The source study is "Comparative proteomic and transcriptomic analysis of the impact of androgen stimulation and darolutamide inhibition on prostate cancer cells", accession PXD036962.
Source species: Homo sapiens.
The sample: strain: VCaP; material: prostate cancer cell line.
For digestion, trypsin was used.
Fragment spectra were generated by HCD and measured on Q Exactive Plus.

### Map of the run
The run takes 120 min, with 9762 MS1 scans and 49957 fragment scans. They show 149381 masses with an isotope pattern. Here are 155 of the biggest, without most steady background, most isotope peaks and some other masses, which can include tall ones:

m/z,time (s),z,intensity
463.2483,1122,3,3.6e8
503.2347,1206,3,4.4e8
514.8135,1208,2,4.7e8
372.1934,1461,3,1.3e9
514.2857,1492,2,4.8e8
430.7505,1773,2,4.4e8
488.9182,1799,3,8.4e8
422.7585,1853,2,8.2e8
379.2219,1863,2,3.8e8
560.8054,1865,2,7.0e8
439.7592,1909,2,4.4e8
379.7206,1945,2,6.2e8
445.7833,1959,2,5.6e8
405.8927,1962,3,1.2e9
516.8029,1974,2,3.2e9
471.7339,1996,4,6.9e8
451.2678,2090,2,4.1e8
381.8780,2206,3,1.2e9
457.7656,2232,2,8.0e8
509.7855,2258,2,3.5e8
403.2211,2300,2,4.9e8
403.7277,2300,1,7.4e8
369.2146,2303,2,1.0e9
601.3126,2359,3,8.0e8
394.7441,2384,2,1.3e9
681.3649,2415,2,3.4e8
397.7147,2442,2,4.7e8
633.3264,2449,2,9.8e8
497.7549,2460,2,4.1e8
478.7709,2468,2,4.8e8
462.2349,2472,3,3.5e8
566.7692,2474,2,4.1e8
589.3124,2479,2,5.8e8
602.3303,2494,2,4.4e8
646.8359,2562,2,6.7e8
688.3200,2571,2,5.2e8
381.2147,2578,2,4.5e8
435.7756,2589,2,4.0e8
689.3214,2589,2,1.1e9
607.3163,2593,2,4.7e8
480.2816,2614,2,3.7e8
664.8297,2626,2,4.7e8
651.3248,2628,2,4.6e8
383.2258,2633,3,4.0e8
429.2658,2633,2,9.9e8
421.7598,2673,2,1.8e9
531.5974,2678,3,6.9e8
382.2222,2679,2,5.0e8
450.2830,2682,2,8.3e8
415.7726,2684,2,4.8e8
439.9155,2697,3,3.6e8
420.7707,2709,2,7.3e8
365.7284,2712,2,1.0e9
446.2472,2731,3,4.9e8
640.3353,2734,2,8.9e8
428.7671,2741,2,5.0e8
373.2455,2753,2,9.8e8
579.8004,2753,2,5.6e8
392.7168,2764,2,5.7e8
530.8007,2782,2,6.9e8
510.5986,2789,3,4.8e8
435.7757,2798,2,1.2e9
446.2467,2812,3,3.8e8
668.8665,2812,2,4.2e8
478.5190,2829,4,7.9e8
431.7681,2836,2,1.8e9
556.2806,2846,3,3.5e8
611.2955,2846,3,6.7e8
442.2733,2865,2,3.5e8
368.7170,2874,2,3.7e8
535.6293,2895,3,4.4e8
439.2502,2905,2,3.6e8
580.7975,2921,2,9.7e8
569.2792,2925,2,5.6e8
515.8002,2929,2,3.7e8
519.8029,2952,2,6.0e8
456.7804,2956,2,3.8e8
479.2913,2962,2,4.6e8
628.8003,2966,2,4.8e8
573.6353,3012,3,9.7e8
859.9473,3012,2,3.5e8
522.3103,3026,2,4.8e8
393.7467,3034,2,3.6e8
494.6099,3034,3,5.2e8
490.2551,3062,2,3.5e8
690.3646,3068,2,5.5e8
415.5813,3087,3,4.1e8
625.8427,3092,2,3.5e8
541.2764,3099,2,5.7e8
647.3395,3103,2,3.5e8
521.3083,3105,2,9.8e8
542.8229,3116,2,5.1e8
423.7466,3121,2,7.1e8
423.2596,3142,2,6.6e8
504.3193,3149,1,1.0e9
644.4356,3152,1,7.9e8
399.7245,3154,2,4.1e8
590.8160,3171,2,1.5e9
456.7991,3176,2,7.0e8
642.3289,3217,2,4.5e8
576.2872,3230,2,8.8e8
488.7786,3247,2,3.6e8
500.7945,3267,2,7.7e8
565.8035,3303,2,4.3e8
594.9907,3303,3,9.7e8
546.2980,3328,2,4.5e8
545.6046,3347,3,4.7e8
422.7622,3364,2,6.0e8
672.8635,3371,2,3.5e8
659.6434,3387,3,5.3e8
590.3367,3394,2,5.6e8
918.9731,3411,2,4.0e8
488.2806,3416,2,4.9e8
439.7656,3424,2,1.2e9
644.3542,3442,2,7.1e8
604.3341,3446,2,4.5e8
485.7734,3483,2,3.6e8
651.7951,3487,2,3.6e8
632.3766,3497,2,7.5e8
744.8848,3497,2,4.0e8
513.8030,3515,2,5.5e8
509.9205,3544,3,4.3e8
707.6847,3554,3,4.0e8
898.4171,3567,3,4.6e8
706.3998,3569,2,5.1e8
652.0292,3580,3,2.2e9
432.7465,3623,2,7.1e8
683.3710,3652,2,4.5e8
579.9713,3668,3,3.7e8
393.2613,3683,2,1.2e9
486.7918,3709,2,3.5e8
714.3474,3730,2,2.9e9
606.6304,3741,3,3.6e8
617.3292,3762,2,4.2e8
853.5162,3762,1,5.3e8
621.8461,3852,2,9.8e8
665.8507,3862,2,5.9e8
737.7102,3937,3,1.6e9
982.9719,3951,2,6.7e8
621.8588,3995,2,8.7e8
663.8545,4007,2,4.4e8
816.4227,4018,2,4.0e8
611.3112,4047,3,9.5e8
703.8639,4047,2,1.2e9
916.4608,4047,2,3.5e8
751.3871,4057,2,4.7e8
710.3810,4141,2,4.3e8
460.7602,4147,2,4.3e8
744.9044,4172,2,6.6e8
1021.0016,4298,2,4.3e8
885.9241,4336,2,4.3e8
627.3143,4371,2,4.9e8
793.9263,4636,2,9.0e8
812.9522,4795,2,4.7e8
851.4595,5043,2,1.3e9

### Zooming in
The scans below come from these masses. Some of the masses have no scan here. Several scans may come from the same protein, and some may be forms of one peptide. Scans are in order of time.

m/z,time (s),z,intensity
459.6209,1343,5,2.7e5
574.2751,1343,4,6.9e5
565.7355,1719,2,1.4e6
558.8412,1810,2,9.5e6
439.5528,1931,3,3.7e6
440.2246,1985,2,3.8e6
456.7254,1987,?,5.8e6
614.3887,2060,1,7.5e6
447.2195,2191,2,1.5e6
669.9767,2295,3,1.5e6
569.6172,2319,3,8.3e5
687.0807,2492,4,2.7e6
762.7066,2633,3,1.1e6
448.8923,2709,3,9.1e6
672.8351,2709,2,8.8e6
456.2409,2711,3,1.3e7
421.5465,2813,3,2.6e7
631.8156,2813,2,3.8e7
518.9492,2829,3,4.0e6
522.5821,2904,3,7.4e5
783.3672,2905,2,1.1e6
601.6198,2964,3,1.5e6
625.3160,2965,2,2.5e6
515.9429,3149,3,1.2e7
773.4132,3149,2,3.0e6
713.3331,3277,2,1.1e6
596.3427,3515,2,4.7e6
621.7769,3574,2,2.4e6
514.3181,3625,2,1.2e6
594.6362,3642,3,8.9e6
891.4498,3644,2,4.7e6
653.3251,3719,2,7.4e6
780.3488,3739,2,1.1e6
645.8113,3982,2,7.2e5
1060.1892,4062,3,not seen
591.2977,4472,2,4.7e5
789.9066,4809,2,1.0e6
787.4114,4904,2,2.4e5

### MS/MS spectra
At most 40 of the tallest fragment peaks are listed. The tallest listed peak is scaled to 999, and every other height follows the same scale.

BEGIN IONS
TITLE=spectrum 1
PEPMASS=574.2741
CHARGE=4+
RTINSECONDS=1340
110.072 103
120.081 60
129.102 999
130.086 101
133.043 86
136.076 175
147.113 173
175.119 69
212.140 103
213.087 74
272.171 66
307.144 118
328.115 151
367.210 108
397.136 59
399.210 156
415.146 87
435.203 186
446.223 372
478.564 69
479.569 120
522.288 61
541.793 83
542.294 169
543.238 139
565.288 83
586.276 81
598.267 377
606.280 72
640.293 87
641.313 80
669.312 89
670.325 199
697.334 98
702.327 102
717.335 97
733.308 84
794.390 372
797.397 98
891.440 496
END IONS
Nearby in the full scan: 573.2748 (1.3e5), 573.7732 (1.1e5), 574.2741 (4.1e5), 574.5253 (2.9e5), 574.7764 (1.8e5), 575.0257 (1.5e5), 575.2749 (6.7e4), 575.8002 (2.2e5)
Candidates:
1. RPM(ox)GQM(ox)KPDDSKPPVYGAC(cam)K | 99%
From: Fumarylacetoacetase (FAH, P16930)
Ions assigned: 129.102 (y1-H2O), 891.440 (y8), 598.267 (y5), 446.223 (y8(2+)), 794.390 (y7), 435.203 (y4), 136.076 (immonium Y), 147.113 (y1), 328.115 (int(PDD)), 543.238 (int(PDDSK)), 307.144 (y2), 702.327 (b12(2+)), 130.086 (y1-NH3), 697.334 (y6), 717.335 (y13(2+)), 669.312 (b6-CH4SO), 640.293 (int(PDDSKP)), 415.146 (int(PDDS)), 133.043 (immonium C(cam)), 733.308 (b6), 586.276 (b5), 213.087 (int(PD)), 478.564 (y13(3+))

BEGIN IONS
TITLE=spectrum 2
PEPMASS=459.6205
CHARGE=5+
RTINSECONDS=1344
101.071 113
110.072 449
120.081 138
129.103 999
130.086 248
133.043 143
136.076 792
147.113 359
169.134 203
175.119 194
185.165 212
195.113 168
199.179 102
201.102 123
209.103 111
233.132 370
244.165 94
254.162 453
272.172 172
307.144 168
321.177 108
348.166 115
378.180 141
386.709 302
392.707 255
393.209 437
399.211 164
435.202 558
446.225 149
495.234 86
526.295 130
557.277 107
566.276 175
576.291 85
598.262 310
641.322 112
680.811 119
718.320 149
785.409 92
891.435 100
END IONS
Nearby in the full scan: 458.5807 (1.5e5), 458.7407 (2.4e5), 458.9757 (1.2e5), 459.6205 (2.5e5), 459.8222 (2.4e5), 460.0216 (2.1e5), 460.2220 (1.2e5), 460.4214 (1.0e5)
The same neutral mass as scan 1, in a different charge state and at about the same time. Shared peaks include that scan's y1, y2, y4, y5, y8 and y8(2+).
Candidates:
1. RPM(ox)GQM(ox)KPDDSKPPVYGAC(cam)K | 90%
From: Fumarylacetoacetase (FAH, P16930)
Ions assigned: 129.103 (y1-H2O), 136.076 (immonium Y), 435.202 (y4), 254.162 (b2), 147.113 (y1), 598.262 (y5), 130.086 (y1-NH3), 566.276 (b15(3+)), 307.144 (y2), 446.225 (y8(2+)), 133.043 (immonium C(cam)), 378.180 (y3), 201.102 (b3(2+)), 101.071 (immonium Q), 891.435 (y8)

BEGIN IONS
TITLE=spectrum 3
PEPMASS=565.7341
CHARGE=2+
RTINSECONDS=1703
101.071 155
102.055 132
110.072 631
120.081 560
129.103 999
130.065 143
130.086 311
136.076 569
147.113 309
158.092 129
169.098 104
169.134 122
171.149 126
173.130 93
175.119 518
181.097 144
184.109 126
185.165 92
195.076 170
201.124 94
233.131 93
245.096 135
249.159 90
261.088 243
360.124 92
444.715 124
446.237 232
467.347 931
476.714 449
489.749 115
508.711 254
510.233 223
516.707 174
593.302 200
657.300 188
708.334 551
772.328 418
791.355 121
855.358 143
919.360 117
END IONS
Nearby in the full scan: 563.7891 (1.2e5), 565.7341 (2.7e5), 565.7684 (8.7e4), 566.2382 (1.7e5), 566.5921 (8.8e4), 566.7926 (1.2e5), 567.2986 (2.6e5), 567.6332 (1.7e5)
Candidates:
1. NPM(ox)DFSTM(ox)R | 99%
From: Bromodomain adjacent to zinc finger domain protein 2A (BAZ2A, Q9UIF9)
Ions assigned: 120.081 (immonium F), 708.334 (y6-CH4SO), 175.119 (y1), 476.714 (y8-CH4SO(2+)), 772.328 (y6), 508.711 (y8(2+)), 446.237 (y4-CH4SO), 510.233 (y4), 593.302 (y5-CH4SO), 657.300 (y5), 195.076 (b2-NH3), 158.092 (y1-NH3), 184.109 (a2), 919.360 (y7), 360.124 (int(PM(ox)D))

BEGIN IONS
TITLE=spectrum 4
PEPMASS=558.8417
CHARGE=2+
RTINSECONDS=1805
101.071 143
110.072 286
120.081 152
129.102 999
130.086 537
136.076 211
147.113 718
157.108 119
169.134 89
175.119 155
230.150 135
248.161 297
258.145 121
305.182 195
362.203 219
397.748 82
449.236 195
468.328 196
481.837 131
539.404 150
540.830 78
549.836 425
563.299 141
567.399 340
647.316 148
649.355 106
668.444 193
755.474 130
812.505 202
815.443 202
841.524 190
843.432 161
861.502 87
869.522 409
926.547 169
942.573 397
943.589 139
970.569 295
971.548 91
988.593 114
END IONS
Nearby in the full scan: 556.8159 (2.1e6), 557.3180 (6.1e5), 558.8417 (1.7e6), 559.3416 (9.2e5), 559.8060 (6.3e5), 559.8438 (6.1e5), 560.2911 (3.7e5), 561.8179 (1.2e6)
Candidates:
1. RVVLVTSGGTK | 99%
From: Phosphopantothenate--cysteine ligase (PPCS, Q9HAB8)
Ions assigned: 129.102 (y1-H2O), 147.113 (y1), 130.086 (y1-NH3), 549.836 (precursor-H2O(2+)), 869.522 (b9), 942.573 (y10-H2O), 567.399 (b5), 248.161 (y2), 970.569 (b10), 362.203 (y4), 812.505 (b8), 468.328 (b4), 305.182 (y3), 449.236 (y5), 668.444 (b6), 841.524 (a9), 539.404 (a5), 230.150 (y2-H2O), 755.474 (b7), 649.355 (y7), 861.502 (y9), 397.748 (b8-H2O(2+))

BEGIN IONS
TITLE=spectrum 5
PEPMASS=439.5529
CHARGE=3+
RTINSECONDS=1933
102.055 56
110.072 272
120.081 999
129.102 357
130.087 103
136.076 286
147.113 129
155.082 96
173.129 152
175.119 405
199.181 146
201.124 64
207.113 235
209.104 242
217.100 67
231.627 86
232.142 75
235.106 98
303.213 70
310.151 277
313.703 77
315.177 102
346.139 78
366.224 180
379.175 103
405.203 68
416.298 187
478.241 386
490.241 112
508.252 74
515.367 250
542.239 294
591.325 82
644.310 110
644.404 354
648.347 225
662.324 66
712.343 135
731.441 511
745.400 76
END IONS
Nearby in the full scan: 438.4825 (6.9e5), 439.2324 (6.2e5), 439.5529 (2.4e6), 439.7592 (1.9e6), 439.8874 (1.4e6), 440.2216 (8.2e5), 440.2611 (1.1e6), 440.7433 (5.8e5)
Candidates:
1. AHTPTPGIYM(ox)GR | 99%
From: Transformer-2 protein homolog alpha (TRA2A, Q13595)
Ions assigned: 175.119 (y1), 478.241 (y4-CH4SO), 542.239 (y4), 136.076 (immonium Y), 310.151 (b3), 110.072 (immonium H), 209.104 (b2), 648.347 (y6-CH4SO), 712.343 (y6), 490.241 (b5-H2O), 644.310 (b7-H2O), 379.175 (y3), 315.177 (y3-CH4SO), 591.325 (y5-CH4SO), 745.400 (y7-CH4SO), 232.142 (y2), 508.252 (b5), 405.203 (y7(2+)), 662.324 (b7)

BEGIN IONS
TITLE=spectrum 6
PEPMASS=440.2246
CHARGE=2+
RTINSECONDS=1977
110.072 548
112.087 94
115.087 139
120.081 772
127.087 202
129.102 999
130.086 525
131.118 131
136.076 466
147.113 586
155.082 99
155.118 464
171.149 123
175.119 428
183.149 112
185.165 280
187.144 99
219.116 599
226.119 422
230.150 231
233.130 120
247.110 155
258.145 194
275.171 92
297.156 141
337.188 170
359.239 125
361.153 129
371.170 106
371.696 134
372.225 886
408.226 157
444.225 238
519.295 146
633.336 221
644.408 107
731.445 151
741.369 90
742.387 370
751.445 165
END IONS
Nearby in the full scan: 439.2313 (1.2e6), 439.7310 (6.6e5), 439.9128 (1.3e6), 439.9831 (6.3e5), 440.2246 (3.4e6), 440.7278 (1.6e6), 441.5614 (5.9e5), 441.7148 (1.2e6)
Candidates:
1. M(ox)VNFPQK | 99%
From: Protein YIPF3 (YIPF3, Q9GZM5)
Ions assigned: 129.102 (y1-H2O), 372.225 (y3), 120.081 (immonium F), 219.116 (a2), 147.113 (y1), 130.086 (y1-NH3), 444.225 (b4-CH4SO), 633.336 (y5), 258.145 (y2-NH3), 408.226 (precursor-CH4SO(2+)), 247.110 (b2), 519.295 (y4), 297.156 (b3-CH4SO), 361.153 (b3), 275.171 (y2)

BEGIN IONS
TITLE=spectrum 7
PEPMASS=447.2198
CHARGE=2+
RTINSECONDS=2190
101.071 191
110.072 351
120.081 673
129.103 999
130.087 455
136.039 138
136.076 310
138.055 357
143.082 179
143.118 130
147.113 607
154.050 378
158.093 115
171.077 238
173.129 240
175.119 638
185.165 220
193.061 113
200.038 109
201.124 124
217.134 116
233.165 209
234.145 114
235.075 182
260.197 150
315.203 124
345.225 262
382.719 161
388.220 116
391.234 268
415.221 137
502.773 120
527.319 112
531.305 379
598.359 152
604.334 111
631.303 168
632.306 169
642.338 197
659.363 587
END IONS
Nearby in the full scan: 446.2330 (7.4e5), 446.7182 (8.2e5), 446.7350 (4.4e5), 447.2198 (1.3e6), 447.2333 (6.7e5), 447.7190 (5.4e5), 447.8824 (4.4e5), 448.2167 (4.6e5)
Candidates:
1. SM(ox)QWAVR | 98%
From: E3 ubiquitin-protein ligase UBR5 (UBR5, O95071)
Ions assigned: 175.119 (y1), 659.363 (y5), 531.305 (y4), 345.225 (y3), 171.077 (b2-CH4SO), 642.338 (y5-NH3), 101.071 (immonium Q), 235.075 (b2), 415.221 (precursor-CH4SO(2+)), 158.093 (y1-NH3)

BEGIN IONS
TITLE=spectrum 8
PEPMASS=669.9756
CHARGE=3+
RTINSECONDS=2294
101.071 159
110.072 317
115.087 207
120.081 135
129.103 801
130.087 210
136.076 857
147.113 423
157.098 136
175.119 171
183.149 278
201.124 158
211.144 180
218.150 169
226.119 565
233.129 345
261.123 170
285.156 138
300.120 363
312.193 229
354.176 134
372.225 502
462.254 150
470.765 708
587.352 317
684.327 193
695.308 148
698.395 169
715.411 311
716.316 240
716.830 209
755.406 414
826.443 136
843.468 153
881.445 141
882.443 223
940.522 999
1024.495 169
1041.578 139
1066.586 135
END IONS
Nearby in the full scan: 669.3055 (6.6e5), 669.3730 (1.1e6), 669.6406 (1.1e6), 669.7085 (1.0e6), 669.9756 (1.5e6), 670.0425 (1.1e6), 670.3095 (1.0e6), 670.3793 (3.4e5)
Candidates:
1. YPSDLPYM(ox)GSYHAHPQK via the M+1 peak | 85%
From: Transcriptional regulator ERG (ERG, P11308)
Ions assigned: 136.076 (immonium Y), 129.103 (y1-H2O), 372.225 (y3), 147.113 (y1), 300.120 (int(PSD)), 233.129 (a2), 110.072 (immonium H), 130.087 (y1-NH3), 261.123 (b2), 1024.495 (y9), 101.071 (immonium Q)

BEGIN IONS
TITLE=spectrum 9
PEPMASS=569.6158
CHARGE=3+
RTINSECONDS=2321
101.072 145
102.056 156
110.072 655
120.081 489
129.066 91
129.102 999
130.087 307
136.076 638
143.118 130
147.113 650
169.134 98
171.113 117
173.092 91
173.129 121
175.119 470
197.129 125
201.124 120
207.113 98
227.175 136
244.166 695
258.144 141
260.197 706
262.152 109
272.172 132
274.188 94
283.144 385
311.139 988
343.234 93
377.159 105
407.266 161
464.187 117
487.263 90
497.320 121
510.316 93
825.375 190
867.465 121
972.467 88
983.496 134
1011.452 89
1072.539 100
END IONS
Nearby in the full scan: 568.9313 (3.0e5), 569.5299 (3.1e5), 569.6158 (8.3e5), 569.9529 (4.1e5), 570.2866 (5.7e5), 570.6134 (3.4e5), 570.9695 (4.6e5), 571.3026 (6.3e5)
Candidates:
1. (pyro)-QQHSFIGSTNNHVVR | 90%
From: Plakophilin-4 (PKP4, Q99569)
Ions assigned: 110.072 (immonium H), 120.081 (immonium F), 175.119 (y1), 101.072 (immonium Q), 258.144 (int(IGS)), 983.496 (y9), 464.187 (b4), 377.159 (b3), 274.188 (y2), 510.316 (y4)

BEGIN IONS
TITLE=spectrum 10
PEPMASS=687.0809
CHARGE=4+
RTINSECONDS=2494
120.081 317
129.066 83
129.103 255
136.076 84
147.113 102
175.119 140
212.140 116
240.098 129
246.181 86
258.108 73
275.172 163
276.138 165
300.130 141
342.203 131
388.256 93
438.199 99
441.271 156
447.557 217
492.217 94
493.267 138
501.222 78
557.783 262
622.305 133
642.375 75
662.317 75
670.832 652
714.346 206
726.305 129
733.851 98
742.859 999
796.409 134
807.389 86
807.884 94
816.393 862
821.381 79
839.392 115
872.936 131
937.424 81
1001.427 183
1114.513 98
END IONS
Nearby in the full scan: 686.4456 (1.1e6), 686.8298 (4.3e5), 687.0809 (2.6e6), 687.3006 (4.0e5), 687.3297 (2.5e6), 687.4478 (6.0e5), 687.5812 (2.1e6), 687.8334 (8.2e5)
Candidates:
1. M(ox)KPPGGESSNLFGSPEEATPSSRPNR | 90%
From: Jupiter microtubule associated homolog 2 (JPT2, Q9H910)
Ions assigned: 742.859 (y14(2+)), 816.393 (y15(2+)), 670.832 (y12(2+)), 120.081 (immonium F), 557.783 (y10(2+)), 447.557 (y12(3+)), 714.346 (y13(2+)), 276.138 (b2), 175.119 (y1), 493.267 (y9(2+)), 796.409 (y7-NH3), 622.305 (y11(2+)), 872.936 (y16(2+)), 212.140 (b2-CH4SO), 438.199 (int(PPGGE)), 733.851 (y14-H2O(2+)), 1114.513 (b11), 807.884 (y15-NH3(2+)), 492.217 (b10-H2O(2+)), 807.389 (y15-H2O(2+)), 501.222 (b10(2+)), 662.317 (y12-NH3(2+))

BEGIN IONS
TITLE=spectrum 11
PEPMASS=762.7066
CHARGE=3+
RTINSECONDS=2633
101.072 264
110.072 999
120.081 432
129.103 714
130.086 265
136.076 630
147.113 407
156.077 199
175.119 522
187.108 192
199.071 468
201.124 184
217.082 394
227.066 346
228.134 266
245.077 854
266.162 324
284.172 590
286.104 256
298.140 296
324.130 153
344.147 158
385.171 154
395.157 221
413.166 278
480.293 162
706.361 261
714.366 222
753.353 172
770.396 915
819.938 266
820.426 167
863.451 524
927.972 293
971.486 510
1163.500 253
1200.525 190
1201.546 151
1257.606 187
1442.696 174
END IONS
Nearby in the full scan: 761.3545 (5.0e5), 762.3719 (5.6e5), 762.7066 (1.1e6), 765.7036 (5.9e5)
Candidates:
1. EDVSESVGASGQRPVFC(cam)PVHK via the M+1 peak | 99%
From: E3 ubiquitin-protein ligase TRIM33 (TRIM33, Q9UPN9)
Ions assigned: 110.072 (immonium H), 770.396 (y14(2+)), 245.077 (b2), 129.103 (y1-H2O), 284.172 (y2), 863.451 (y16(2+)), 971.486 (y18(2+)), 120.081 (immonium F), 147.113 (y1), 217.082 (a2), 227.066 (b2-H2O), 266.162 (y2-H2O), 927.972 (y17(2+)), 413.166 (b4-H2O), 228.134 (int(VGA)), 819.938 (y15(2+)), 130.086 (y1-NH3), 101.072 (immonium Q), 706.361 (y12(2+)), 187.108 (int(VS)), 480.293 (y4), 344.147 (b3)

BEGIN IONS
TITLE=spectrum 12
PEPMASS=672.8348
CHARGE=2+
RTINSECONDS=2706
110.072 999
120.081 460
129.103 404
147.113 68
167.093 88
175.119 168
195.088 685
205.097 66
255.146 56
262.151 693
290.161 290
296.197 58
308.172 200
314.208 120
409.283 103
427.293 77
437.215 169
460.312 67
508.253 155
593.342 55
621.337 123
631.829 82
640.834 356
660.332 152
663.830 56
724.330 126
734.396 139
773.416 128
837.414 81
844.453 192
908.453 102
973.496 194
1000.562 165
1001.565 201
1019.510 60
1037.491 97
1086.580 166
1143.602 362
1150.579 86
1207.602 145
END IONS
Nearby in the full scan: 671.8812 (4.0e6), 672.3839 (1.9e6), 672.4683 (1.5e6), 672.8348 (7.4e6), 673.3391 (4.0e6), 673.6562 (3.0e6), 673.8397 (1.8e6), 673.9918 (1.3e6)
Candidates:
1. HGLEAISIM(ox)DSR | 99%
From: Valine--tRNA ligase (VARS1, P26640)
Ions assigned: 110.072 (immonium H), 262.151 (y2), 195.088 (b2), 1143.602 (y11-CH4SO), 640.834 (precursor-CH4SO(2+)), 290.161 (b3-H2O), 308.172 (b3), 973.496 (y9-CH4SO), 844.453 (y8-CH4SO), 437.215 (b4), 175.119 (y1), 1086.580 (y10-CH4SO), 508.253 (b5), 660.332 (y6-CH4SO), 1207.602 (y11), 773.416 (y7-CH4SO), 724.330 (y6), 621.337 (b6), 314.208 (int(ISI)), 908.453 (y8), 1037.491 (y9), 167.093 (a2), 1150.579 (y10), 837.414 (y7), 296.197 (int(ISI-H2O)), 663.830 (precursor-H2O(2+)), 593.342 (a6)

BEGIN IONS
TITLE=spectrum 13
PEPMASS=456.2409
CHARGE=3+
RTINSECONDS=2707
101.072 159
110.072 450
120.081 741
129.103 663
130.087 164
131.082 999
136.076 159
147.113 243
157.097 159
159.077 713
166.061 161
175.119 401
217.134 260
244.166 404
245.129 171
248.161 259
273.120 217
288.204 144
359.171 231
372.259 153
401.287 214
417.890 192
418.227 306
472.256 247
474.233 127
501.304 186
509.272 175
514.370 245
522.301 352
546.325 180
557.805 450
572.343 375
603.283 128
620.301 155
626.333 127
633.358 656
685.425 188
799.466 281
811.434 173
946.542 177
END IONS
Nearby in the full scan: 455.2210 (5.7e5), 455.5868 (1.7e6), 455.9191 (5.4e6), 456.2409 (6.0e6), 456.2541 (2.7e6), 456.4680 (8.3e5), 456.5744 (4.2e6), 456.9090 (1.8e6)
Candidates:
1. KTVEELFVNC(cam)K | 35%
From: Activating signal cointegrator 1 complex subunit 3 (ASCC3, Q8N3C0), if the peptide is right
Ions assigned: 120.081 (immonium F), 129.103 (y1-H2O), 147.113 (y1), 946.542 (b8), 130.087 (y1-NH3)

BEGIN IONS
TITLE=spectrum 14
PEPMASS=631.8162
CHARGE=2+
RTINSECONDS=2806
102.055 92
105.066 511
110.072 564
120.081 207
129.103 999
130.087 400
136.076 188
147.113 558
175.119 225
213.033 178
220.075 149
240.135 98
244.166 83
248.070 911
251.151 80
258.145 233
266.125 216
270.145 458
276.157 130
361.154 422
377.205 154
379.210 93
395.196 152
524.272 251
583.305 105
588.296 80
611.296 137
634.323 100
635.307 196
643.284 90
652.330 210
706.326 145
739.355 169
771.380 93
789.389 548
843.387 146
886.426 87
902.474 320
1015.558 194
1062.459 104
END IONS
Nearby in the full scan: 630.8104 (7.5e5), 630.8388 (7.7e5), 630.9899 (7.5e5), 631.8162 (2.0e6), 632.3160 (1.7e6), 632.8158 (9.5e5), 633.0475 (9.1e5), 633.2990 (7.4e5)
Candidates:
1. SC(cam)LLHQFTEK | 99%
From: Ras-related protein Rab-14 (RAB14, P61106)
Ions assigned: 129.103 (y1-H2O), 248.070 (b2), 110.072 (immonium H), 147.113 (y1), 789.389 (y6), 361.154 (b3), 130.087 (y1-NH3), 902.474 (y7), 524.272 (y4), 258.145 (y2-H2O), 266.125 (int(HQ)), 652.330 (y5), 120.081 (immonium F), 635.307 (y5-NH3), 1015.558 (y8), 739.355 (b6), 377.205 (y3), 395.196 (y6(2+)), 220.075 (a2), 611.296 (b5), 276.157 (y2), 583.305 (a5), 634.323 (y5-H2O), 379.210 (int(LHQ)), 771.380 (y6-H2O), 102.055 (immonium E), 886.426 (b7), 251.151 (int(LH)), 588.296 (y9(2+))

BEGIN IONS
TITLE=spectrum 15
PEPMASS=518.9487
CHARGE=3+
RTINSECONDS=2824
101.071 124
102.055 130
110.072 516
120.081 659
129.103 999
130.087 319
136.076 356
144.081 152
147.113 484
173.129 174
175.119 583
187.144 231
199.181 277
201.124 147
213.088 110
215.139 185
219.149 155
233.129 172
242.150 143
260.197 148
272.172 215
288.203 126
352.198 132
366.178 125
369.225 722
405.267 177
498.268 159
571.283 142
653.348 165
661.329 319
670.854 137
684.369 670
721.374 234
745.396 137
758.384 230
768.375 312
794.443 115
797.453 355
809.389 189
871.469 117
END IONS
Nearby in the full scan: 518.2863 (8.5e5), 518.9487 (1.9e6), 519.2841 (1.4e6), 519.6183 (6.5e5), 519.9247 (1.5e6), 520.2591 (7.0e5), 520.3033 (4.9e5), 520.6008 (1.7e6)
Candidates:
1. ITTRPDLPYEPPR | 99%
From: Transcriptional regulator ERG (ERG, P11308)
Ions assigned: 369.225 (y3), 684.369 (b6), 175.119 (y1), 136.076 (immonium Y), 797.453 (b7), 661.329 (y5), 721.374 (y12(2+)), 187.144 (a2), 758.384 (y6), 272.172 (y2), 215.139 (b2), 498.268 (y4), 670.854 (y11(2+)), 352.198 (y3-NH3), 102.055 (immonium E), 871.469 (y7), 213.088 (int(PD))

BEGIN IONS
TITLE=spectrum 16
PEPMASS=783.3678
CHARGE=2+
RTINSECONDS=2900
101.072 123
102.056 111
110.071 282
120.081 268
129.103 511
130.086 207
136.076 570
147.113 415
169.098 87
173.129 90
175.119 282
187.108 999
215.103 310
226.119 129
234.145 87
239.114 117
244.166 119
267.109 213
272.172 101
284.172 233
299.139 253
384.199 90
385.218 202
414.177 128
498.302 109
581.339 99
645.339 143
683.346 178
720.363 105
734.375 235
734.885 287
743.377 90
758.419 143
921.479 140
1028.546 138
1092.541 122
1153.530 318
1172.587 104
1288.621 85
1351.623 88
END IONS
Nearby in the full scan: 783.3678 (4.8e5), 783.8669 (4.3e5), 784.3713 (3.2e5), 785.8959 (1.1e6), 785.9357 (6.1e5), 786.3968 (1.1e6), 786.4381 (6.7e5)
Candidates:
1. DVDGSGNYLM(ox)LTHK | 99%
From: Putative pre-mRNA-splicing factor ATP-dependent RNA helicase DHX32 (DHX32, Q7L7V1)
Ions assigned: 187.108 (a2), 136.076 (immonium Y), 129.103 (y1-H2O), 147.113 (y1), 215.103 (b2), 110.071 (immonium H), 284.172 (y2), 130.086 (y1-NH3), 385.218 (y3), 758.419 (y6), 645.339 (y5), 921.479 (y7), 1028.546 (y9-CH4SO), 1092.541 (y9), 239.114 (int(TH)), 498.302 (y4), 581.339 (y5-CH4SO), 1351.623 (y12)

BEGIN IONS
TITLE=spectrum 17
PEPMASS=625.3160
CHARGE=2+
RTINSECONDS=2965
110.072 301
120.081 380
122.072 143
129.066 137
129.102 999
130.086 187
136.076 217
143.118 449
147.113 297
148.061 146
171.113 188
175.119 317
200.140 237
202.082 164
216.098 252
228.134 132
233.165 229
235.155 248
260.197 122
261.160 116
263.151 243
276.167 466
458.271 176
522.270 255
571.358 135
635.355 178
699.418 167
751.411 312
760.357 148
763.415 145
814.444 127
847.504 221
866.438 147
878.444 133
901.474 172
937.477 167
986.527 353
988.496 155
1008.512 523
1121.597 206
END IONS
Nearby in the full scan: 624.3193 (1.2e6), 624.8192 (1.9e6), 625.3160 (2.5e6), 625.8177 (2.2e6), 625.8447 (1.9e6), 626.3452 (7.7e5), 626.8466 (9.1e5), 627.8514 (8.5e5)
Candidates:
1. GLNSDQLSM(ox)LR | 99%
From: Signal transducer and activator of transcription 2 (STAT2, P52630)
Ions assigned: 143.118 (a2), 175.119 (y1), 522.270 (y4), 171.113 (b2), 635.355 (y5), 458.271 (y4-CH4SO), 901.474 (y8-CH4SO), 699.418 (y6-CH4SO), 763.415 (y6), 571.358 (y5-CH4SO), 878.444 (y7), 814.444 (y7-CH4SO)

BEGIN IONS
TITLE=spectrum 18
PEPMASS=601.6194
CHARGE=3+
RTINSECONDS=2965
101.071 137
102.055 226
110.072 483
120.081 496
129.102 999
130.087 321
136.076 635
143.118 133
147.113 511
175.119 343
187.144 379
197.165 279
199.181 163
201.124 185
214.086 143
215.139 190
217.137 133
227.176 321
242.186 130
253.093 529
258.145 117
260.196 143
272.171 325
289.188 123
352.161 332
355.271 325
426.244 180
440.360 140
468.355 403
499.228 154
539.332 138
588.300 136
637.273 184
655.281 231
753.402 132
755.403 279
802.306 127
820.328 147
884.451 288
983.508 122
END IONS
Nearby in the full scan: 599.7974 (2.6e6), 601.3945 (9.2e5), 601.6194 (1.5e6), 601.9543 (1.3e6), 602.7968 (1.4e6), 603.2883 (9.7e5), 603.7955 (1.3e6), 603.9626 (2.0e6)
Candidates:
1. DHVFSSM(ox)VESELHAAK | 99%
From: Activating signal cointegrator 1 complex subunit 3 (ASCC3, Q8N3C0)
Ions assigned: 129.102 (y1-H2O), 253.093 (b2), 147.113 (y1), 120.081 (immonium F), 110.072 (immonium H), 352.161 (b3), 130.087 (y1-NH3), 884.451 (y8), 755.403 (y7), 655.281 (b6-H2O), 102.055 (immonium E), 201.124 (y2-NH3), 426.244 (y4), 499.228 (b4), 820.328 (b7), 539.332 (y5), 802.306 (b7-H2O), 289.188 (y3), 983.508 (y9)

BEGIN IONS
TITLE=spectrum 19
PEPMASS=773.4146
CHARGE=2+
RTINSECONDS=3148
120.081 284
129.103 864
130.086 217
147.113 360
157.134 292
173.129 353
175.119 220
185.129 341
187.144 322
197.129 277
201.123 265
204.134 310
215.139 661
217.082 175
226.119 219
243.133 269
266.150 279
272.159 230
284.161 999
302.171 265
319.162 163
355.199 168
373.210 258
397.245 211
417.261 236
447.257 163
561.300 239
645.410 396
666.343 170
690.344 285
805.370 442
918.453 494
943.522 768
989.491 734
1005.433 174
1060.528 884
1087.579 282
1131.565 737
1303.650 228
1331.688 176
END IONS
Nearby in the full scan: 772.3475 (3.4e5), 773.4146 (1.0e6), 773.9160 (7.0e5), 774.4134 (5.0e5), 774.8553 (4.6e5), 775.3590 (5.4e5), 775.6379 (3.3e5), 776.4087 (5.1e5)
Candidates:
1. LTSLAAALDENKDGK | 99%
From: Mitochondrial proton/calcium exchanger protein (LETM1, O95202)
Ions assigned: 284.161 (b3-H2O), 1060.528 (y10), 129.103 (y1-H2O), 1131.565 (y11), 989.491 (y9), 215.139 (b2), 918.453 (y8), 805.370 (y7), 147.113 (y1), 173.129 (int(SL-CO)), 185.129 (int(LA)), 187.144 (a2), 204.134 (y2), 157.134 (int(LA-CO)), 690.344 (y6), 197.129 (b2-H2O), 302.171 (b3), 201.123 (int(SL)), 373.210 (int(TSLA)), 561.300 (y5), 272.159 (int(SLA)), 130.086 (y1-NH3), 397.245 (b4-H2O), 1331.688 (y13), 666.343 (y13(2+)), 447.257 (y4), 319.162 (y3)

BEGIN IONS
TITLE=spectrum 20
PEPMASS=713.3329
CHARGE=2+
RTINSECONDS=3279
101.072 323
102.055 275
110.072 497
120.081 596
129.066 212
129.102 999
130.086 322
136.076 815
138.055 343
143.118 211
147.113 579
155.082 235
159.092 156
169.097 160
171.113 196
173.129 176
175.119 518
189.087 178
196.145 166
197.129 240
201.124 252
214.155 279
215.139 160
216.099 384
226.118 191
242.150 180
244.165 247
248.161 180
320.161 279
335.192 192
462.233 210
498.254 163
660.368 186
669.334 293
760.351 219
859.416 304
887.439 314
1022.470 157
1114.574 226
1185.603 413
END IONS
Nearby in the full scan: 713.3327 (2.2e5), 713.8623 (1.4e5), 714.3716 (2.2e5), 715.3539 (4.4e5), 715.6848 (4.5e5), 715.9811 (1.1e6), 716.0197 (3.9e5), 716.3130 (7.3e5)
Candidates:
1. STTNYVDFYSTK | 99%
From: Plakophilin-4 (PKP4, Q99569)
Ions assigned: 129.102 (y1-H2O), 136.076 (immonium Y), 120.081 (immonium F), 147.113 (y1), 130.086 (y1-NH3), 859.416 (y7), 760.351 (y6), 335.192 (y3), 248.161 (y2), 189.087 (b2), 498.254 (y4), 1022.470 (y8)

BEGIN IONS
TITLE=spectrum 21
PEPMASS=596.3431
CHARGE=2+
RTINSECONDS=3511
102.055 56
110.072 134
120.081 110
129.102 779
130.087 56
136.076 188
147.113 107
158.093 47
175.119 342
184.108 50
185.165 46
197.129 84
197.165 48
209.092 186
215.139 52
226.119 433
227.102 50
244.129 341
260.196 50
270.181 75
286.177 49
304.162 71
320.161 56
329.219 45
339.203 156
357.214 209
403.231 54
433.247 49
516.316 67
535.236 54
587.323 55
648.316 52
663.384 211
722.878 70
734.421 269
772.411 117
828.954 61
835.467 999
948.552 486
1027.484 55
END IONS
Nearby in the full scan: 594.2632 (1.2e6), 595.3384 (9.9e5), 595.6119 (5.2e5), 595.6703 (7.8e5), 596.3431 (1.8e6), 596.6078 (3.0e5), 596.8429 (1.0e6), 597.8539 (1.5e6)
Candidates:
1. DKITAFIVER | 99%
From: Complex I assembly factor ACAD9, mitochondrial (ACAD9, Q9H845)
Ions assigned: 835.467 (y7), 948.552 (y8), 226.119 (b2-H2O), 175.119 (y1), 244.129 (b2), 734.421 (y6), 663.384 (y5), 357.214 (b3), 339.203 (b3-H2O), 120.081 (immonium F), 197.129 (int(IT-H2O)), 304.162 (y2), 516.316 (y4), 320.161 (int(TAF)), 102.055 (immonium E), 403.231 (y3), 215.139 (int(IT)), 227.102 (b2-NH3), 433.247 (int(ITAF)), 286.177 (int(ITA)), 158.093 (y1-NH3), 329.219 (a3)

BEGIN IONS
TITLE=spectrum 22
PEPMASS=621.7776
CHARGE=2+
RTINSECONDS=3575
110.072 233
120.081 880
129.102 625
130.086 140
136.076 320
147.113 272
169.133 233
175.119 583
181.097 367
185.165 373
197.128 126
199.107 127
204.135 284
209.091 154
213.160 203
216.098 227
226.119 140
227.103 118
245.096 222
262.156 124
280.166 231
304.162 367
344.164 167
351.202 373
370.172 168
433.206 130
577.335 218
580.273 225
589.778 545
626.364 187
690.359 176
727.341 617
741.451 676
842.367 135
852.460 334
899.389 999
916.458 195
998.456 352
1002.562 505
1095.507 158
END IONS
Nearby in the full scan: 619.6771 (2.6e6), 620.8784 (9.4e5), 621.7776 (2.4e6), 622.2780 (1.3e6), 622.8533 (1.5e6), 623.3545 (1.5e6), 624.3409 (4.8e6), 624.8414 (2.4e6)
Candidates:
1. M(ox)PVGDFFEER | 99%
From: Bromodomain adjacent to zinc finger domain protein 2A (BAZ2A, Q9UIF9)
Ions assigned: 899.389 (y7), 120.081 (immonium F), 727.341 (y5), 175.119 (y1), 589.778 (precursor-CH4SO(2+)), 181.097 (b2-CH4SO), 304.162 (y2), 998.456 (y8), 280.166 (b3-CH4SO), 580.273 (y4), 245.096 (b2), 344.164 (b3), 1095.507 (y9), 842.367 (y6), 433.206 (y3)

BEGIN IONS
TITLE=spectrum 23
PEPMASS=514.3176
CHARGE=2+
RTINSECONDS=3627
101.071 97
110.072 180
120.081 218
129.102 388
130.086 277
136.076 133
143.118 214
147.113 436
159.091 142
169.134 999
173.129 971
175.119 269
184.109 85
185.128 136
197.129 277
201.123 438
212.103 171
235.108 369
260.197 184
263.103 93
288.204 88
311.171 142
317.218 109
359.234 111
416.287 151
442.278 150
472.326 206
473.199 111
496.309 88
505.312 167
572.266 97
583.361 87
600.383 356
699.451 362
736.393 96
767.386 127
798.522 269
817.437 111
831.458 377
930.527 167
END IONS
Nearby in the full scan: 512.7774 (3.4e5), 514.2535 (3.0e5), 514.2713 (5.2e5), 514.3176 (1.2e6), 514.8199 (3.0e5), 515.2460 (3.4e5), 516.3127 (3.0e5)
Candidates:
1. QTVVQLALR | 99%
From: Putative pre-mRNA-splicing factor ATP-dependent RNA helicase DHX32 (DHX32, Q7L7V1)
Ions assigned: 699.451 (y6), 600.383 (y5), 175.119 (y1), 798.522 (y7), 472.326 (y4), 212.103 (b2-H2O), 505.312 (precursor-H2O(2+)), 311.171 (b3-H2O), 101.071 (a1), 288.204 (y2), 583.361 (y5-NH3)

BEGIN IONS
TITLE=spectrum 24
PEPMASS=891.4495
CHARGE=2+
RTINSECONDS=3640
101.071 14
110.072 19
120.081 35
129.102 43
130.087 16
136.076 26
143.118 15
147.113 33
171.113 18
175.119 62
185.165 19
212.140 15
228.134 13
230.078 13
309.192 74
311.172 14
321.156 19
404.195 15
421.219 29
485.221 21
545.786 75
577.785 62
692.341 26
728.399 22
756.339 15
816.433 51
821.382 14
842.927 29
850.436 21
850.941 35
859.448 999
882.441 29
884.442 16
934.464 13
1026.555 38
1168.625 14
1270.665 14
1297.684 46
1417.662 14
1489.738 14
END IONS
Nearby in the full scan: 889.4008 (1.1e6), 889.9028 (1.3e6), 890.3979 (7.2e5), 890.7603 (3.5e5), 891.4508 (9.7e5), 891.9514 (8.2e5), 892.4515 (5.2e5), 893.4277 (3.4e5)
Candidates:
1. GIISAADRLEAAEM(ox)YR | 90%
From: Uridine 5'-monophosphate synthase (UMPS, P11172)
Ions assigned: 859.448 (precursor-CH4SO(2+)), 545.786 (y9-CH4SO(2+)), 175.119 (y1), 577.785 (y9(2+)), 1297.684 (b13), 1026.555 (b10), 882.441 (precursor-H2O(2+)), 421.219 (y3-CH4SO), 692.341 (y6-CH4SO), 136.076 (immonium Y), 485.221 (y3), 321.156 (y2-NH3), 171.113 (b2), 756.339 (y6), 143.118 (a2), 821.382 (y7-CH4SO), 1168.625 (b12), 934.464 (y8-CH4SO)

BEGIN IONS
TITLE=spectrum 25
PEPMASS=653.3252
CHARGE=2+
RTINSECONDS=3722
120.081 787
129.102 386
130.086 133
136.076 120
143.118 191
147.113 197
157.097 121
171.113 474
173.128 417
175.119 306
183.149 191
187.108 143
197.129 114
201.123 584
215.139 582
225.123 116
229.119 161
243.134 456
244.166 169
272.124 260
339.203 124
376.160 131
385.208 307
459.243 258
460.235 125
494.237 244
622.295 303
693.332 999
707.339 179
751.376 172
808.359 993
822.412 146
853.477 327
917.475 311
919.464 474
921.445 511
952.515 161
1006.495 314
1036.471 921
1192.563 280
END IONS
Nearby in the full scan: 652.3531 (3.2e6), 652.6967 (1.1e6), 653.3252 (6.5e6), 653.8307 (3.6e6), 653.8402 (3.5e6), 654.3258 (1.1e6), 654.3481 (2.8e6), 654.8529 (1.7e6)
Candidates:
1. LGVDLDAQTW(diox)R | 90%
From: Trifunctional purine biosynthetic protein adenosine-3 (GART, P22102)
Ions assigned: 693.332 (y5), 808.359 (y6), 1036.471 (y8), 201.123 (int(DL-CO)), 921.445 (y7), 171.113 (b2), 129.102 (int(GV-CO)), 385.208 (b4), 175.119 (y1), 622.295 (y4), 1192.563 (y10), 272.124 (int(GVD)), 494.237 (y3), 143.118 (a2), 229.119 (int(DL)), 376.160 (y2-NH3), 157.097 (int(GV))

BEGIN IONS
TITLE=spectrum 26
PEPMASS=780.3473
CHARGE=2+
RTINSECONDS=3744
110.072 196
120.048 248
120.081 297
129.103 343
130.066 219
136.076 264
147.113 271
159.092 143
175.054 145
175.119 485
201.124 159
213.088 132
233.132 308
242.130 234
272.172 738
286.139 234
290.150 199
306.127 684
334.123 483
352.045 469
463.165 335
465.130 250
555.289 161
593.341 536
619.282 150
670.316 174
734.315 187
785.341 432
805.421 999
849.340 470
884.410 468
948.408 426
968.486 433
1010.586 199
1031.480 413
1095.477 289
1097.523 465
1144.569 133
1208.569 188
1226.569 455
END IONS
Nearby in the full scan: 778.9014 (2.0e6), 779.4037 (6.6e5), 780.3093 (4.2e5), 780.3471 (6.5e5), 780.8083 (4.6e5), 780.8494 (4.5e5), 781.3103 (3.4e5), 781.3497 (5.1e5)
Candidates:
1. M(ox)WEEYPDVYGVR | 99%
From: Chromodomain-helicase-DNA-binding protein 2 (CHD2, O14647)
Ions assigned: 805.421 (y7), 306.127 (a2), 593.341 (y5), 175.119 (y1), 334.123 (b2), 1097.523 (y9), 1226.569 (y10), 968.486 (y8), 463.165 (b3), 136.076 (immonium Y), 120.048 (a1), 1208.569 (y10-H2O), 159.092 (immonium W), 213.088 (int(PD))

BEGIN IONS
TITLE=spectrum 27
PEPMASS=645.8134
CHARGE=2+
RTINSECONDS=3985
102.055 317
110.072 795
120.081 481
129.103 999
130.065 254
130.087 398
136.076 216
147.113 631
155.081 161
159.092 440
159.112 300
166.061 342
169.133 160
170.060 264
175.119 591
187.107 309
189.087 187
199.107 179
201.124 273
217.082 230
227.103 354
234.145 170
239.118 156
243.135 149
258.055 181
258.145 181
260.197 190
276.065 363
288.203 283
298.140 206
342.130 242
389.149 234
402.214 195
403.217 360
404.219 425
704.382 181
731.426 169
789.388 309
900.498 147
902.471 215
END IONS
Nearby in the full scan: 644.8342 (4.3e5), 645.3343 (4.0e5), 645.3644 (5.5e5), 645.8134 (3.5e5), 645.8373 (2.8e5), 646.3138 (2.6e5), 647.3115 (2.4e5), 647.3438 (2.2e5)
Candidates:
1. (fo)-SC(cam)LLHQFTEK | 35%
From: Ras-related protein Rab-14 (RAB14, P61106), if the peptide is right
Ions assigned: 129.103 (y1-H2O), 110.072 (immonium H), 147.113 (y1), 120.081 (immonium F), 130.087 (y1-NH3), 276.065 (b2), 102.055 (immonium E), 789.388 (y6), 389.149 (b3), 902.471 (y7), 258.055 (b2-H2O), 258.145 (y2-H2O)

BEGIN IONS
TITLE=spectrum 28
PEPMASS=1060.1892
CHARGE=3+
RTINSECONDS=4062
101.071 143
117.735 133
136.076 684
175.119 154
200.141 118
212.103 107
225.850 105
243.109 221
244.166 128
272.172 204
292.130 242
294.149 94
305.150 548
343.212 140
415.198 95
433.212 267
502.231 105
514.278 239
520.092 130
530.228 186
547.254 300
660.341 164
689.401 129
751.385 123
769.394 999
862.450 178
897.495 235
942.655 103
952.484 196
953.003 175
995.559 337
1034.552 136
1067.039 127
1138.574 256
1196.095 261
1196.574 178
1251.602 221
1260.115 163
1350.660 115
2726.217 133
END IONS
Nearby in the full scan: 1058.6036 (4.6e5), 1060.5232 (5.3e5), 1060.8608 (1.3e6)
Candidates:
1. (fo)-IYQNIQDGSLDLNAAESGVQHKPSAPQGGR | 35%
From: Ras-related protein Rab-14 (RAB14, P61106), if the peptide is right
Ions assigned: 769.394 (y8), 136.076 (immonium Y), 305.150 (b2), 547.254 (b4), 433.212 (b3), 1196.095 (y24(2+)), 1138.574 (y23(2+)), 292.130 (int(YQ)), 514.278 (y5), 897.495 (y9), 243.109 (int(QN)), 1251.602 (y25-NH3(2+)), 952.484 (y19(2+)), 530.228 (b4-NH3), 1196.574 (b22-H2O(2+)), 660.341 (b5), 1260.115 (y25(2+)), 175.119 (y1), 101.071 (immonium Q), 1034.552 (y10), 751.385 (y8-H2O), 415.198 (b3-H2O)

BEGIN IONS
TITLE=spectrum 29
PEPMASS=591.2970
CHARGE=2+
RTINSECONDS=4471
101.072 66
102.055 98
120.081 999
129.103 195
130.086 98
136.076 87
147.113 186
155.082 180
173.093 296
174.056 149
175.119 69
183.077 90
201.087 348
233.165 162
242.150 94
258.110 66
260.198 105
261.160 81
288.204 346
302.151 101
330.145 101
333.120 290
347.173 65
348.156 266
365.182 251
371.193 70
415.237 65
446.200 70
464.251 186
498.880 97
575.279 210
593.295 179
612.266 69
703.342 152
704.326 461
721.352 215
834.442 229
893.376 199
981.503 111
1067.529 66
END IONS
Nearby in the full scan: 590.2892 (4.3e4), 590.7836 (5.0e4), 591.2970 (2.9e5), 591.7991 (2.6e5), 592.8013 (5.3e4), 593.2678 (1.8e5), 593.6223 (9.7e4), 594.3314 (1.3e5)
Candidates:
1. EAFLQEVW(diox)K | 90%
From: Valine--tRNA ligase (VARS1, P26640)
Ions assigned: 120.081 (immonium F), 704.326 (y5-NH3), 201.087 (b2), 173.093 (a2), 348.156 (b3), 365.182 (y2), 834.442 (y6), 721.352 (y5), 575.279 (y4-H2O), 129.103 (y1-H2O), 464.251 (y3), 147.113 (y1), 593.295 (y4), 233.165 (int(FL-CO)), 703.342 (y5-H2O), 981.503 (y7), 330.145 (b3-H2O), 102.055 (a1), 130.086 (y1-NH3), 242.150 (int(LQ)), 183.077 (b2-H2O), 261.160 (int(FL)), 371.193 (int(LQE)), 101.072 (immonium Q), 258.110 (int(QE)), 347.173 (y2-H2O)

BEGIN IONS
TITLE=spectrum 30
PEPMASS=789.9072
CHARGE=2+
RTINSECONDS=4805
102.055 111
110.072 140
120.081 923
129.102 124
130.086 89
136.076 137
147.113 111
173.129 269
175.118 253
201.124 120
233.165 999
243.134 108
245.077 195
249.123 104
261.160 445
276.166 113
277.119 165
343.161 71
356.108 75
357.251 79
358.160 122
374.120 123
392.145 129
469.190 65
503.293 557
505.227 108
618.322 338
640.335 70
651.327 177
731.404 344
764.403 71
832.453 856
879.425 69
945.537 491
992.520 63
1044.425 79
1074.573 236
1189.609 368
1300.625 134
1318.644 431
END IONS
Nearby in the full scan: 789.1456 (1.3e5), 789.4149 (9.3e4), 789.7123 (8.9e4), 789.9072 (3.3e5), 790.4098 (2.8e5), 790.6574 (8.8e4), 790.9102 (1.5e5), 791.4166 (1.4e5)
Candidates:
1. LFEDELTLDNLTR | 99%
From: Mitochondrial proton/calcium exchanger protein (LETM1, O95202)
Ions assigned: 233.165 (a2), 120.081 (immonium F), 832.453 (y7), 503.293 (y4), 945.537 (y8), 261.160 (b2), 1318.644 (y11), 1189.609 (y10), 731.404 (y6), 618.322 (y5), 175.118 (y1), 1074.573 (y9), 245.077 (int(ED)), 277.119 (int(FE)), 1300.625 (y11-H2O), 392.145 (int(FED)), 374.120 (int(EDE)), 358.160 (int(DEL)), 276.166 (y2), 102.055 (immonium E), 505.227 (b4), 243.134 (int(EL)), 249.123 (int(FE-CO)), 356.108 (int(EDE-H2O)), 343.161 (int(LDN))

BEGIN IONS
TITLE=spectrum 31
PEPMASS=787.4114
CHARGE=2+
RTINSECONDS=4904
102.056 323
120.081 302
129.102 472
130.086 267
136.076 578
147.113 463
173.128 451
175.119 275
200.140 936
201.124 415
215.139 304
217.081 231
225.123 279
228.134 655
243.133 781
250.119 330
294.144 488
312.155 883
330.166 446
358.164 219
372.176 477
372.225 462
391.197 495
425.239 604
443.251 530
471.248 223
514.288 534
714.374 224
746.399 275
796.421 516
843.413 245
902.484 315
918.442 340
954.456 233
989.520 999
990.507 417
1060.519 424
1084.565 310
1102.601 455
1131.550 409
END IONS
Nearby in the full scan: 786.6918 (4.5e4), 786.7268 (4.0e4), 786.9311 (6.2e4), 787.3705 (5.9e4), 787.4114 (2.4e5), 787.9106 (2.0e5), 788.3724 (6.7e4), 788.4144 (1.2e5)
Candidates:
1. (fo)-LTSLAAALDENKDGK | 40%
From: Mitochondrial proton/calcium exchanger protein (LETM1, O95202), if the peptide is right
Ions assigned: 312.155 (b3-H2O), 243.133 (b2), 425.239 (b4-H2O), 514.288 (b5), 443.251 (b4), 129.102 (y1-H2O), 147.113 (y1), 330.166 (b3), 1060.519 (y10), 1131.550 (y11), 918.442 (y8), 102.056 (immonium E), 215.139 (a2), 225.123 (b2-H2O), 130.086 (y1-NH3), 358.164 (int(LDE))

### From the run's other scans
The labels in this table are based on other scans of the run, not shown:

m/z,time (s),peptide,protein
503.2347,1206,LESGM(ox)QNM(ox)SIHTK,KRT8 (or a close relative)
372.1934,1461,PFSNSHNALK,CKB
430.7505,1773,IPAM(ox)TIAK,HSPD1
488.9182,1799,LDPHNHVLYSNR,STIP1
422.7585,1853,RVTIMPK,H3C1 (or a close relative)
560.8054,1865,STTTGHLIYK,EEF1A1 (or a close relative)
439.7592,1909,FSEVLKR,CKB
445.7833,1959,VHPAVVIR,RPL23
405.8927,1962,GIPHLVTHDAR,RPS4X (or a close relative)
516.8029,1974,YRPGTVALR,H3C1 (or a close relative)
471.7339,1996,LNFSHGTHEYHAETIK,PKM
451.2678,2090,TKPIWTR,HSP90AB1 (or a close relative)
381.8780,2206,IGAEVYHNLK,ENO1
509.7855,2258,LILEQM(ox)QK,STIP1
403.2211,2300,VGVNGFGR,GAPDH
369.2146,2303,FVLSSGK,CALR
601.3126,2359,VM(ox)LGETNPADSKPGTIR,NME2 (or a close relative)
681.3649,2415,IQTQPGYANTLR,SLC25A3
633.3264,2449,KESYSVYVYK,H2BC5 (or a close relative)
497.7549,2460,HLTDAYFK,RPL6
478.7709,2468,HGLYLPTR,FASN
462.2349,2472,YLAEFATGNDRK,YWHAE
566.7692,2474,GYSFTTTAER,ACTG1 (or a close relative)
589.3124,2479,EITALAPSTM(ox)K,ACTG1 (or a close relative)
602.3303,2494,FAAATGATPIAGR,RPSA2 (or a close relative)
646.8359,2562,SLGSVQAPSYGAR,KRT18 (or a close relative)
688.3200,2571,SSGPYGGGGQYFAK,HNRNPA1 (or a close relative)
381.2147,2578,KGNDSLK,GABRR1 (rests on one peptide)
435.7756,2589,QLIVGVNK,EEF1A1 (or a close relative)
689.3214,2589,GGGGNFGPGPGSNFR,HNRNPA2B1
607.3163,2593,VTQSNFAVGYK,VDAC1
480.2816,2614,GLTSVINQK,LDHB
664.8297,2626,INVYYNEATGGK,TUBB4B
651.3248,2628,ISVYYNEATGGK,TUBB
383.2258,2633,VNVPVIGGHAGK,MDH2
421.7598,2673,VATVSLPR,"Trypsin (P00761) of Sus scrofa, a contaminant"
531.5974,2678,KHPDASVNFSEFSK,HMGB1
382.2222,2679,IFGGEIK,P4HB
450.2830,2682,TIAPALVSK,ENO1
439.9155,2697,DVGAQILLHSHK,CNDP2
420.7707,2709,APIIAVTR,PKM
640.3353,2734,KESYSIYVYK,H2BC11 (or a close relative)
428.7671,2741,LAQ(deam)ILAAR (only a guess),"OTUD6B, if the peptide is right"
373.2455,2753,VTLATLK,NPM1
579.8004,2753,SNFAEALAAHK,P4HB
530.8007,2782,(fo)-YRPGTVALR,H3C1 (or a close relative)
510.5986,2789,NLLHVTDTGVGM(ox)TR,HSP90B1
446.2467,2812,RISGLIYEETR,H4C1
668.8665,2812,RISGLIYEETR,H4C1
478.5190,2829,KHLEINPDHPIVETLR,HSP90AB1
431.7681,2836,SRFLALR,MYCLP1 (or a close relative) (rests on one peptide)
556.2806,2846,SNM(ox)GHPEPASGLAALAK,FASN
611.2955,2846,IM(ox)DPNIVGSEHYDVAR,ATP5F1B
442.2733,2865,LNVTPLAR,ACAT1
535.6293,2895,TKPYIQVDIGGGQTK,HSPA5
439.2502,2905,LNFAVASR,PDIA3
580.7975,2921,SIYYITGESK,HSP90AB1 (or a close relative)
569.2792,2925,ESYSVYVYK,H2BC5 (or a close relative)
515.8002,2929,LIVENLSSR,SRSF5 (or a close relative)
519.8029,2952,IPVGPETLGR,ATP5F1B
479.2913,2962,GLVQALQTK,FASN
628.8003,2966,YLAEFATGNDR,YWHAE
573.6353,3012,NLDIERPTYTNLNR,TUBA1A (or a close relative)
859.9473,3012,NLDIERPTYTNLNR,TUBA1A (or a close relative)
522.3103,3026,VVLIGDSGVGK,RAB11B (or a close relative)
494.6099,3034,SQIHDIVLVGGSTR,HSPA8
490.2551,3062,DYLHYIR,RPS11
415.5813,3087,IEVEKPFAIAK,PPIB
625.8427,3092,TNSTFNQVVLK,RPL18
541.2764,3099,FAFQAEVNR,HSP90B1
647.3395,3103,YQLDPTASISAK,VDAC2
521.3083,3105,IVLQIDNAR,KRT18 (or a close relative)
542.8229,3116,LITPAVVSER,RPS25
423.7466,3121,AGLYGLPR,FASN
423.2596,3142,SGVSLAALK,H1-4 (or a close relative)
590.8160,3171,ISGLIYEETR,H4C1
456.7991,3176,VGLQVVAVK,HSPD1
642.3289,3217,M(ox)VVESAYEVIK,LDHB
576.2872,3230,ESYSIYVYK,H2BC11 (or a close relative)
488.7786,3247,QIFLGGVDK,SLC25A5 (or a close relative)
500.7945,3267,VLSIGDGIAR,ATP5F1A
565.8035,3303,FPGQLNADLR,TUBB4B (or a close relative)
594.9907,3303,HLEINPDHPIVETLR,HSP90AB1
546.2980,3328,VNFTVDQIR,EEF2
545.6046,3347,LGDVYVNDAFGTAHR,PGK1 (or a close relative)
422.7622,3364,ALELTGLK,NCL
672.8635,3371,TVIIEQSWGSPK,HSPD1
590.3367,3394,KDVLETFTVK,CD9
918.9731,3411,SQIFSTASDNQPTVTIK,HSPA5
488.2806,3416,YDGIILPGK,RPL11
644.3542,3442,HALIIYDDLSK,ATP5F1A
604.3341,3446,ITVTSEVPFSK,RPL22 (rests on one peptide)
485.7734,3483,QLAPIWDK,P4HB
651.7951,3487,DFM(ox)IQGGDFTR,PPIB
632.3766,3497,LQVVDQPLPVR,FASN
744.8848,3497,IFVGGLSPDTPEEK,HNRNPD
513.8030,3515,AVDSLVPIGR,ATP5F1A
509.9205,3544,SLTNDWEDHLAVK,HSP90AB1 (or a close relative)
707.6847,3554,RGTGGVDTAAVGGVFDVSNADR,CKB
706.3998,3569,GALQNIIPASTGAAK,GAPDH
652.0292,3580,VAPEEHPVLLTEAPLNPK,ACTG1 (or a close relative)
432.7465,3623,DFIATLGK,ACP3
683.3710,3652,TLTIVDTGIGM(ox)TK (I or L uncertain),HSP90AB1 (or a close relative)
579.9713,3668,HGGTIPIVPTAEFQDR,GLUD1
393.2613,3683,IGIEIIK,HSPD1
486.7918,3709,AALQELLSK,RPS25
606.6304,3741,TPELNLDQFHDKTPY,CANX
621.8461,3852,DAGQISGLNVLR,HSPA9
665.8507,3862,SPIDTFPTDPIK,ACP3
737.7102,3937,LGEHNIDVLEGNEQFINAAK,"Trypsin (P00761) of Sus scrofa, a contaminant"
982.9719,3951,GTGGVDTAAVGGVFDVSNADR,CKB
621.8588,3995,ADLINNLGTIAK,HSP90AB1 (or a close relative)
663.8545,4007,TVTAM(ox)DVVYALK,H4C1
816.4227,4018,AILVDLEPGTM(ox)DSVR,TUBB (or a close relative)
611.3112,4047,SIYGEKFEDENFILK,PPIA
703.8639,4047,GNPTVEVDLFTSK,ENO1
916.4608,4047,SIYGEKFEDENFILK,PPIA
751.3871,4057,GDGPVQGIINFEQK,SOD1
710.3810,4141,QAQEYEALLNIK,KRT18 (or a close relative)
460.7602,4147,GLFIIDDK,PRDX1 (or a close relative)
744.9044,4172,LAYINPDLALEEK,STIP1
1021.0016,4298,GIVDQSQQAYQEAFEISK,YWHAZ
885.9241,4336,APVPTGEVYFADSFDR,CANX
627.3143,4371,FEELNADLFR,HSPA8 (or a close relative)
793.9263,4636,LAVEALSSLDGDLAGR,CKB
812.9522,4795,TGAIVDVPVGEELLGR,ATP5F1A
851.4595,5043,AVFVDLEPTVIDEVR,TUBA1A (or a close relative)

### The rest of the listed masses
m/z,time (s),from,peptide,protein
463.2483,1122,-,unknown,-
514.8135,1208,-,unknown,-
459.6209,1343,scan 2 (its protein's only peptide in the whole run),RPM(ox)GQM(ox)KPDDSKPPVYGAC(cam)K,FAH (rests on one peptide)
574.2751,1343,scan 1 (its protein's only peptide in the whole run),RPM(ox)GQM(ox)KPDDSKPPVYGAC(cam)K,FAH (rests on one peptide)
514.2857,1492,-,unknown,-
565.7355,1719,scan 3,NPM(ox)DFSTM(ox)R,BAZ2A
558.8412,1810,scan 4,RVVLVTSGGTK,PPCS
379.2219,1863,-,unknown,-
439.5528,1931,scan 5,AHTPTPGIYM(ox)GR,TRA2A
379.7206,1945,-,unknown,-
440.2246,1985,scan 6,M(ox)VNFPQK,YIPF3
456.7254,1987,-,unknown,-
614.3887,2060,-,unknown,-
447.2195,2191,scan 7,SM(ox)QWAVR,UBR5
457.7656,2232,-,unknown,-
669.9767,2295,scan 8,YPSDLPYM(ox)GSYHAHPQK via the M+1 peak,ERG
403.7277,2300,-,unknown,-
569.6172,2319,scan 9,(pyro)-QQHSFIGSTNNHVVR,PKP4
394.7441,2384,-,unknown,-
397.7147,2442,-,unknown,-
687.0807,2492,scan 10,M(ox)KPPGGESSNLFGSPEEATPSSRPNR,JPT2
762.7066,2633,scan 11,EDVSESVGASGQRPVFC(cam)PVHK via the M+1 peak,TRIM33
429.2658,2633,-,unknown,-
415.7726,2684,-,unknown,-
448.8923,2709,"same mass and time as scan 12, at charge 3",HGLEAISIM(ox)DSR,VARS1
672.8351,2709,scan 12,HGLEAISIM(ox)DSR,VARS1
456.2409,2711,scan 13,KTVEELFVNC(cam)K (only a guess),"ASCC3, if the peptide is right"
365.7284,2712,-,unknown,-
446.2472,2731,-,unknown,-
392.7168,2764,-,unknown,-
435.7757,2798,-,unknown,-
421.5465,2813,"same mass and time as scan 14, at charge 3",SC(cam)LLHQFTEK,RAB14
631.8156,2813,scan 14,SC(cam)LLHQFTEK,RAB14
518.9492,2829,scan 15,ITTRPDLPYEPPR,ERG
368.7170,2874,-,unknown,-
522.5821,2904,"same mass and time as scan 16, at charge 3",DVDGSGNYLM(ox)LTHK,DHX32
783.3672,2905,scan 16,DVDGSGNYLM(ox)LTHK,DHX32
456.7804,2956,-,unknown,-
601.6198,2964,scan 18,DHVFSSM(ox)VESELHAAK,ASCC3
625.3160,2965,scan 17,GLNSDQLSM(ox)LR,STAT2
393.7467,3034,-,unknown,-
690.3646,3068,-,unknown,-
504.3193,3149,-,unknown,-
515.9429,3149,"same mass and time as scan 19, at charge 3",LTSLAAALDENKDGK,LETM1
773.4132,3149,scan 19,LTSLAAALDENKDGK,LETM1
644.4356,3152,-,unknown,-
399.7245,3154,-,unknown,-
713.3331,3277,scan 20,STTNYVDFYSTK,PKP4
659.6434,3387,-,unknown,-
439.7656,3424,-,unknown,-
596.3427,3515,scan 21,DKITAFIVER,ACAD9
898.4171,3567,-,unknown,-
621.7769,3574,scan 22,M(ox)PVGDFFEER,BAZ2A
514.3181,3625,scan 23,QTVVQLALR,DHX32
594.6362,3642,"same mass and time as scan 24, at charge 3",GIISAADRLEAAEM(ox)YR,UMPS
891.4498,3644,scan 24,GIISAADRLEAAEM(ox)YR,UMPS
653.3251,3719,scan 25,LGVDLDAQTW(diox)R,GART
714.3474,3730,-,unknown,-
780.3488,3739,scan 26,M(ox)WEEYPDVYGVR,CHD2
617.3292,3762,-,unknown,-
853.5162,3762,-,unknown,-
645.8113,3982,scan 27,(fo)-SC(cam)LLHQFTEK (only a guess),"RAB14, if the peptide is right"
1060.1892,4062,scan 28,(fo)-IYQNIQDGSLDLNAAESGVQHKPSAPQGGR (only a guess),"RAB14, if the peptide is right"
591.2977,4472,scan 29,EAFLQEVW(diox)K,VARS1
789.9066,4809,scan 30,LFEDELTLDNLTR,LETM1
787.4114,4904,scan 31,(fo)-LTSLAAALDENKDGK (only a guess),"LETM1, if the peptide is right"

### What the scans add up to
- Scans 3 and 22: 2 peptides of Bromodomain adjacent to zinc finger domain protein 2A (BAZ2A, Q9UIF9). These scans cover residues 616-625 and 1836-1844 of its 1905 residues.
- Scans 8 and 15: 2 peptides of Transcriptional regulator ERG (ERG, P11308). These scans cover residues 244-256 and 411-427 of its 479 residues.
- Scans 9 and 20: 2 peptides of Plakophilin-4 (PKP4, Q99569). These scans cover residues 176-190 and 1164-1175 of its 1192 residues.
- Scans 12 and 29: 2 peptides of Valine--tRNA ligase (VARS1, P26640). These scans cover residues 410-418 and 607-618 of its 1264 residues.
- Scans 16 and 23: 2 peptides of Putative pre-mRNA-splicing factor ATP-dependent RNA helicase DHX32 (DHX32, Q7L7V1). These scans cover residues 121-129 and 631-644 of its 743 residues.
- Scans 19 and 30: 2 peptides of Mitochondrial proton/calcium exchanger protein (LETM1, O95202). These scans cover residues 311-323 and 668-682 of its 739 residues. Scan 31 may belong here too.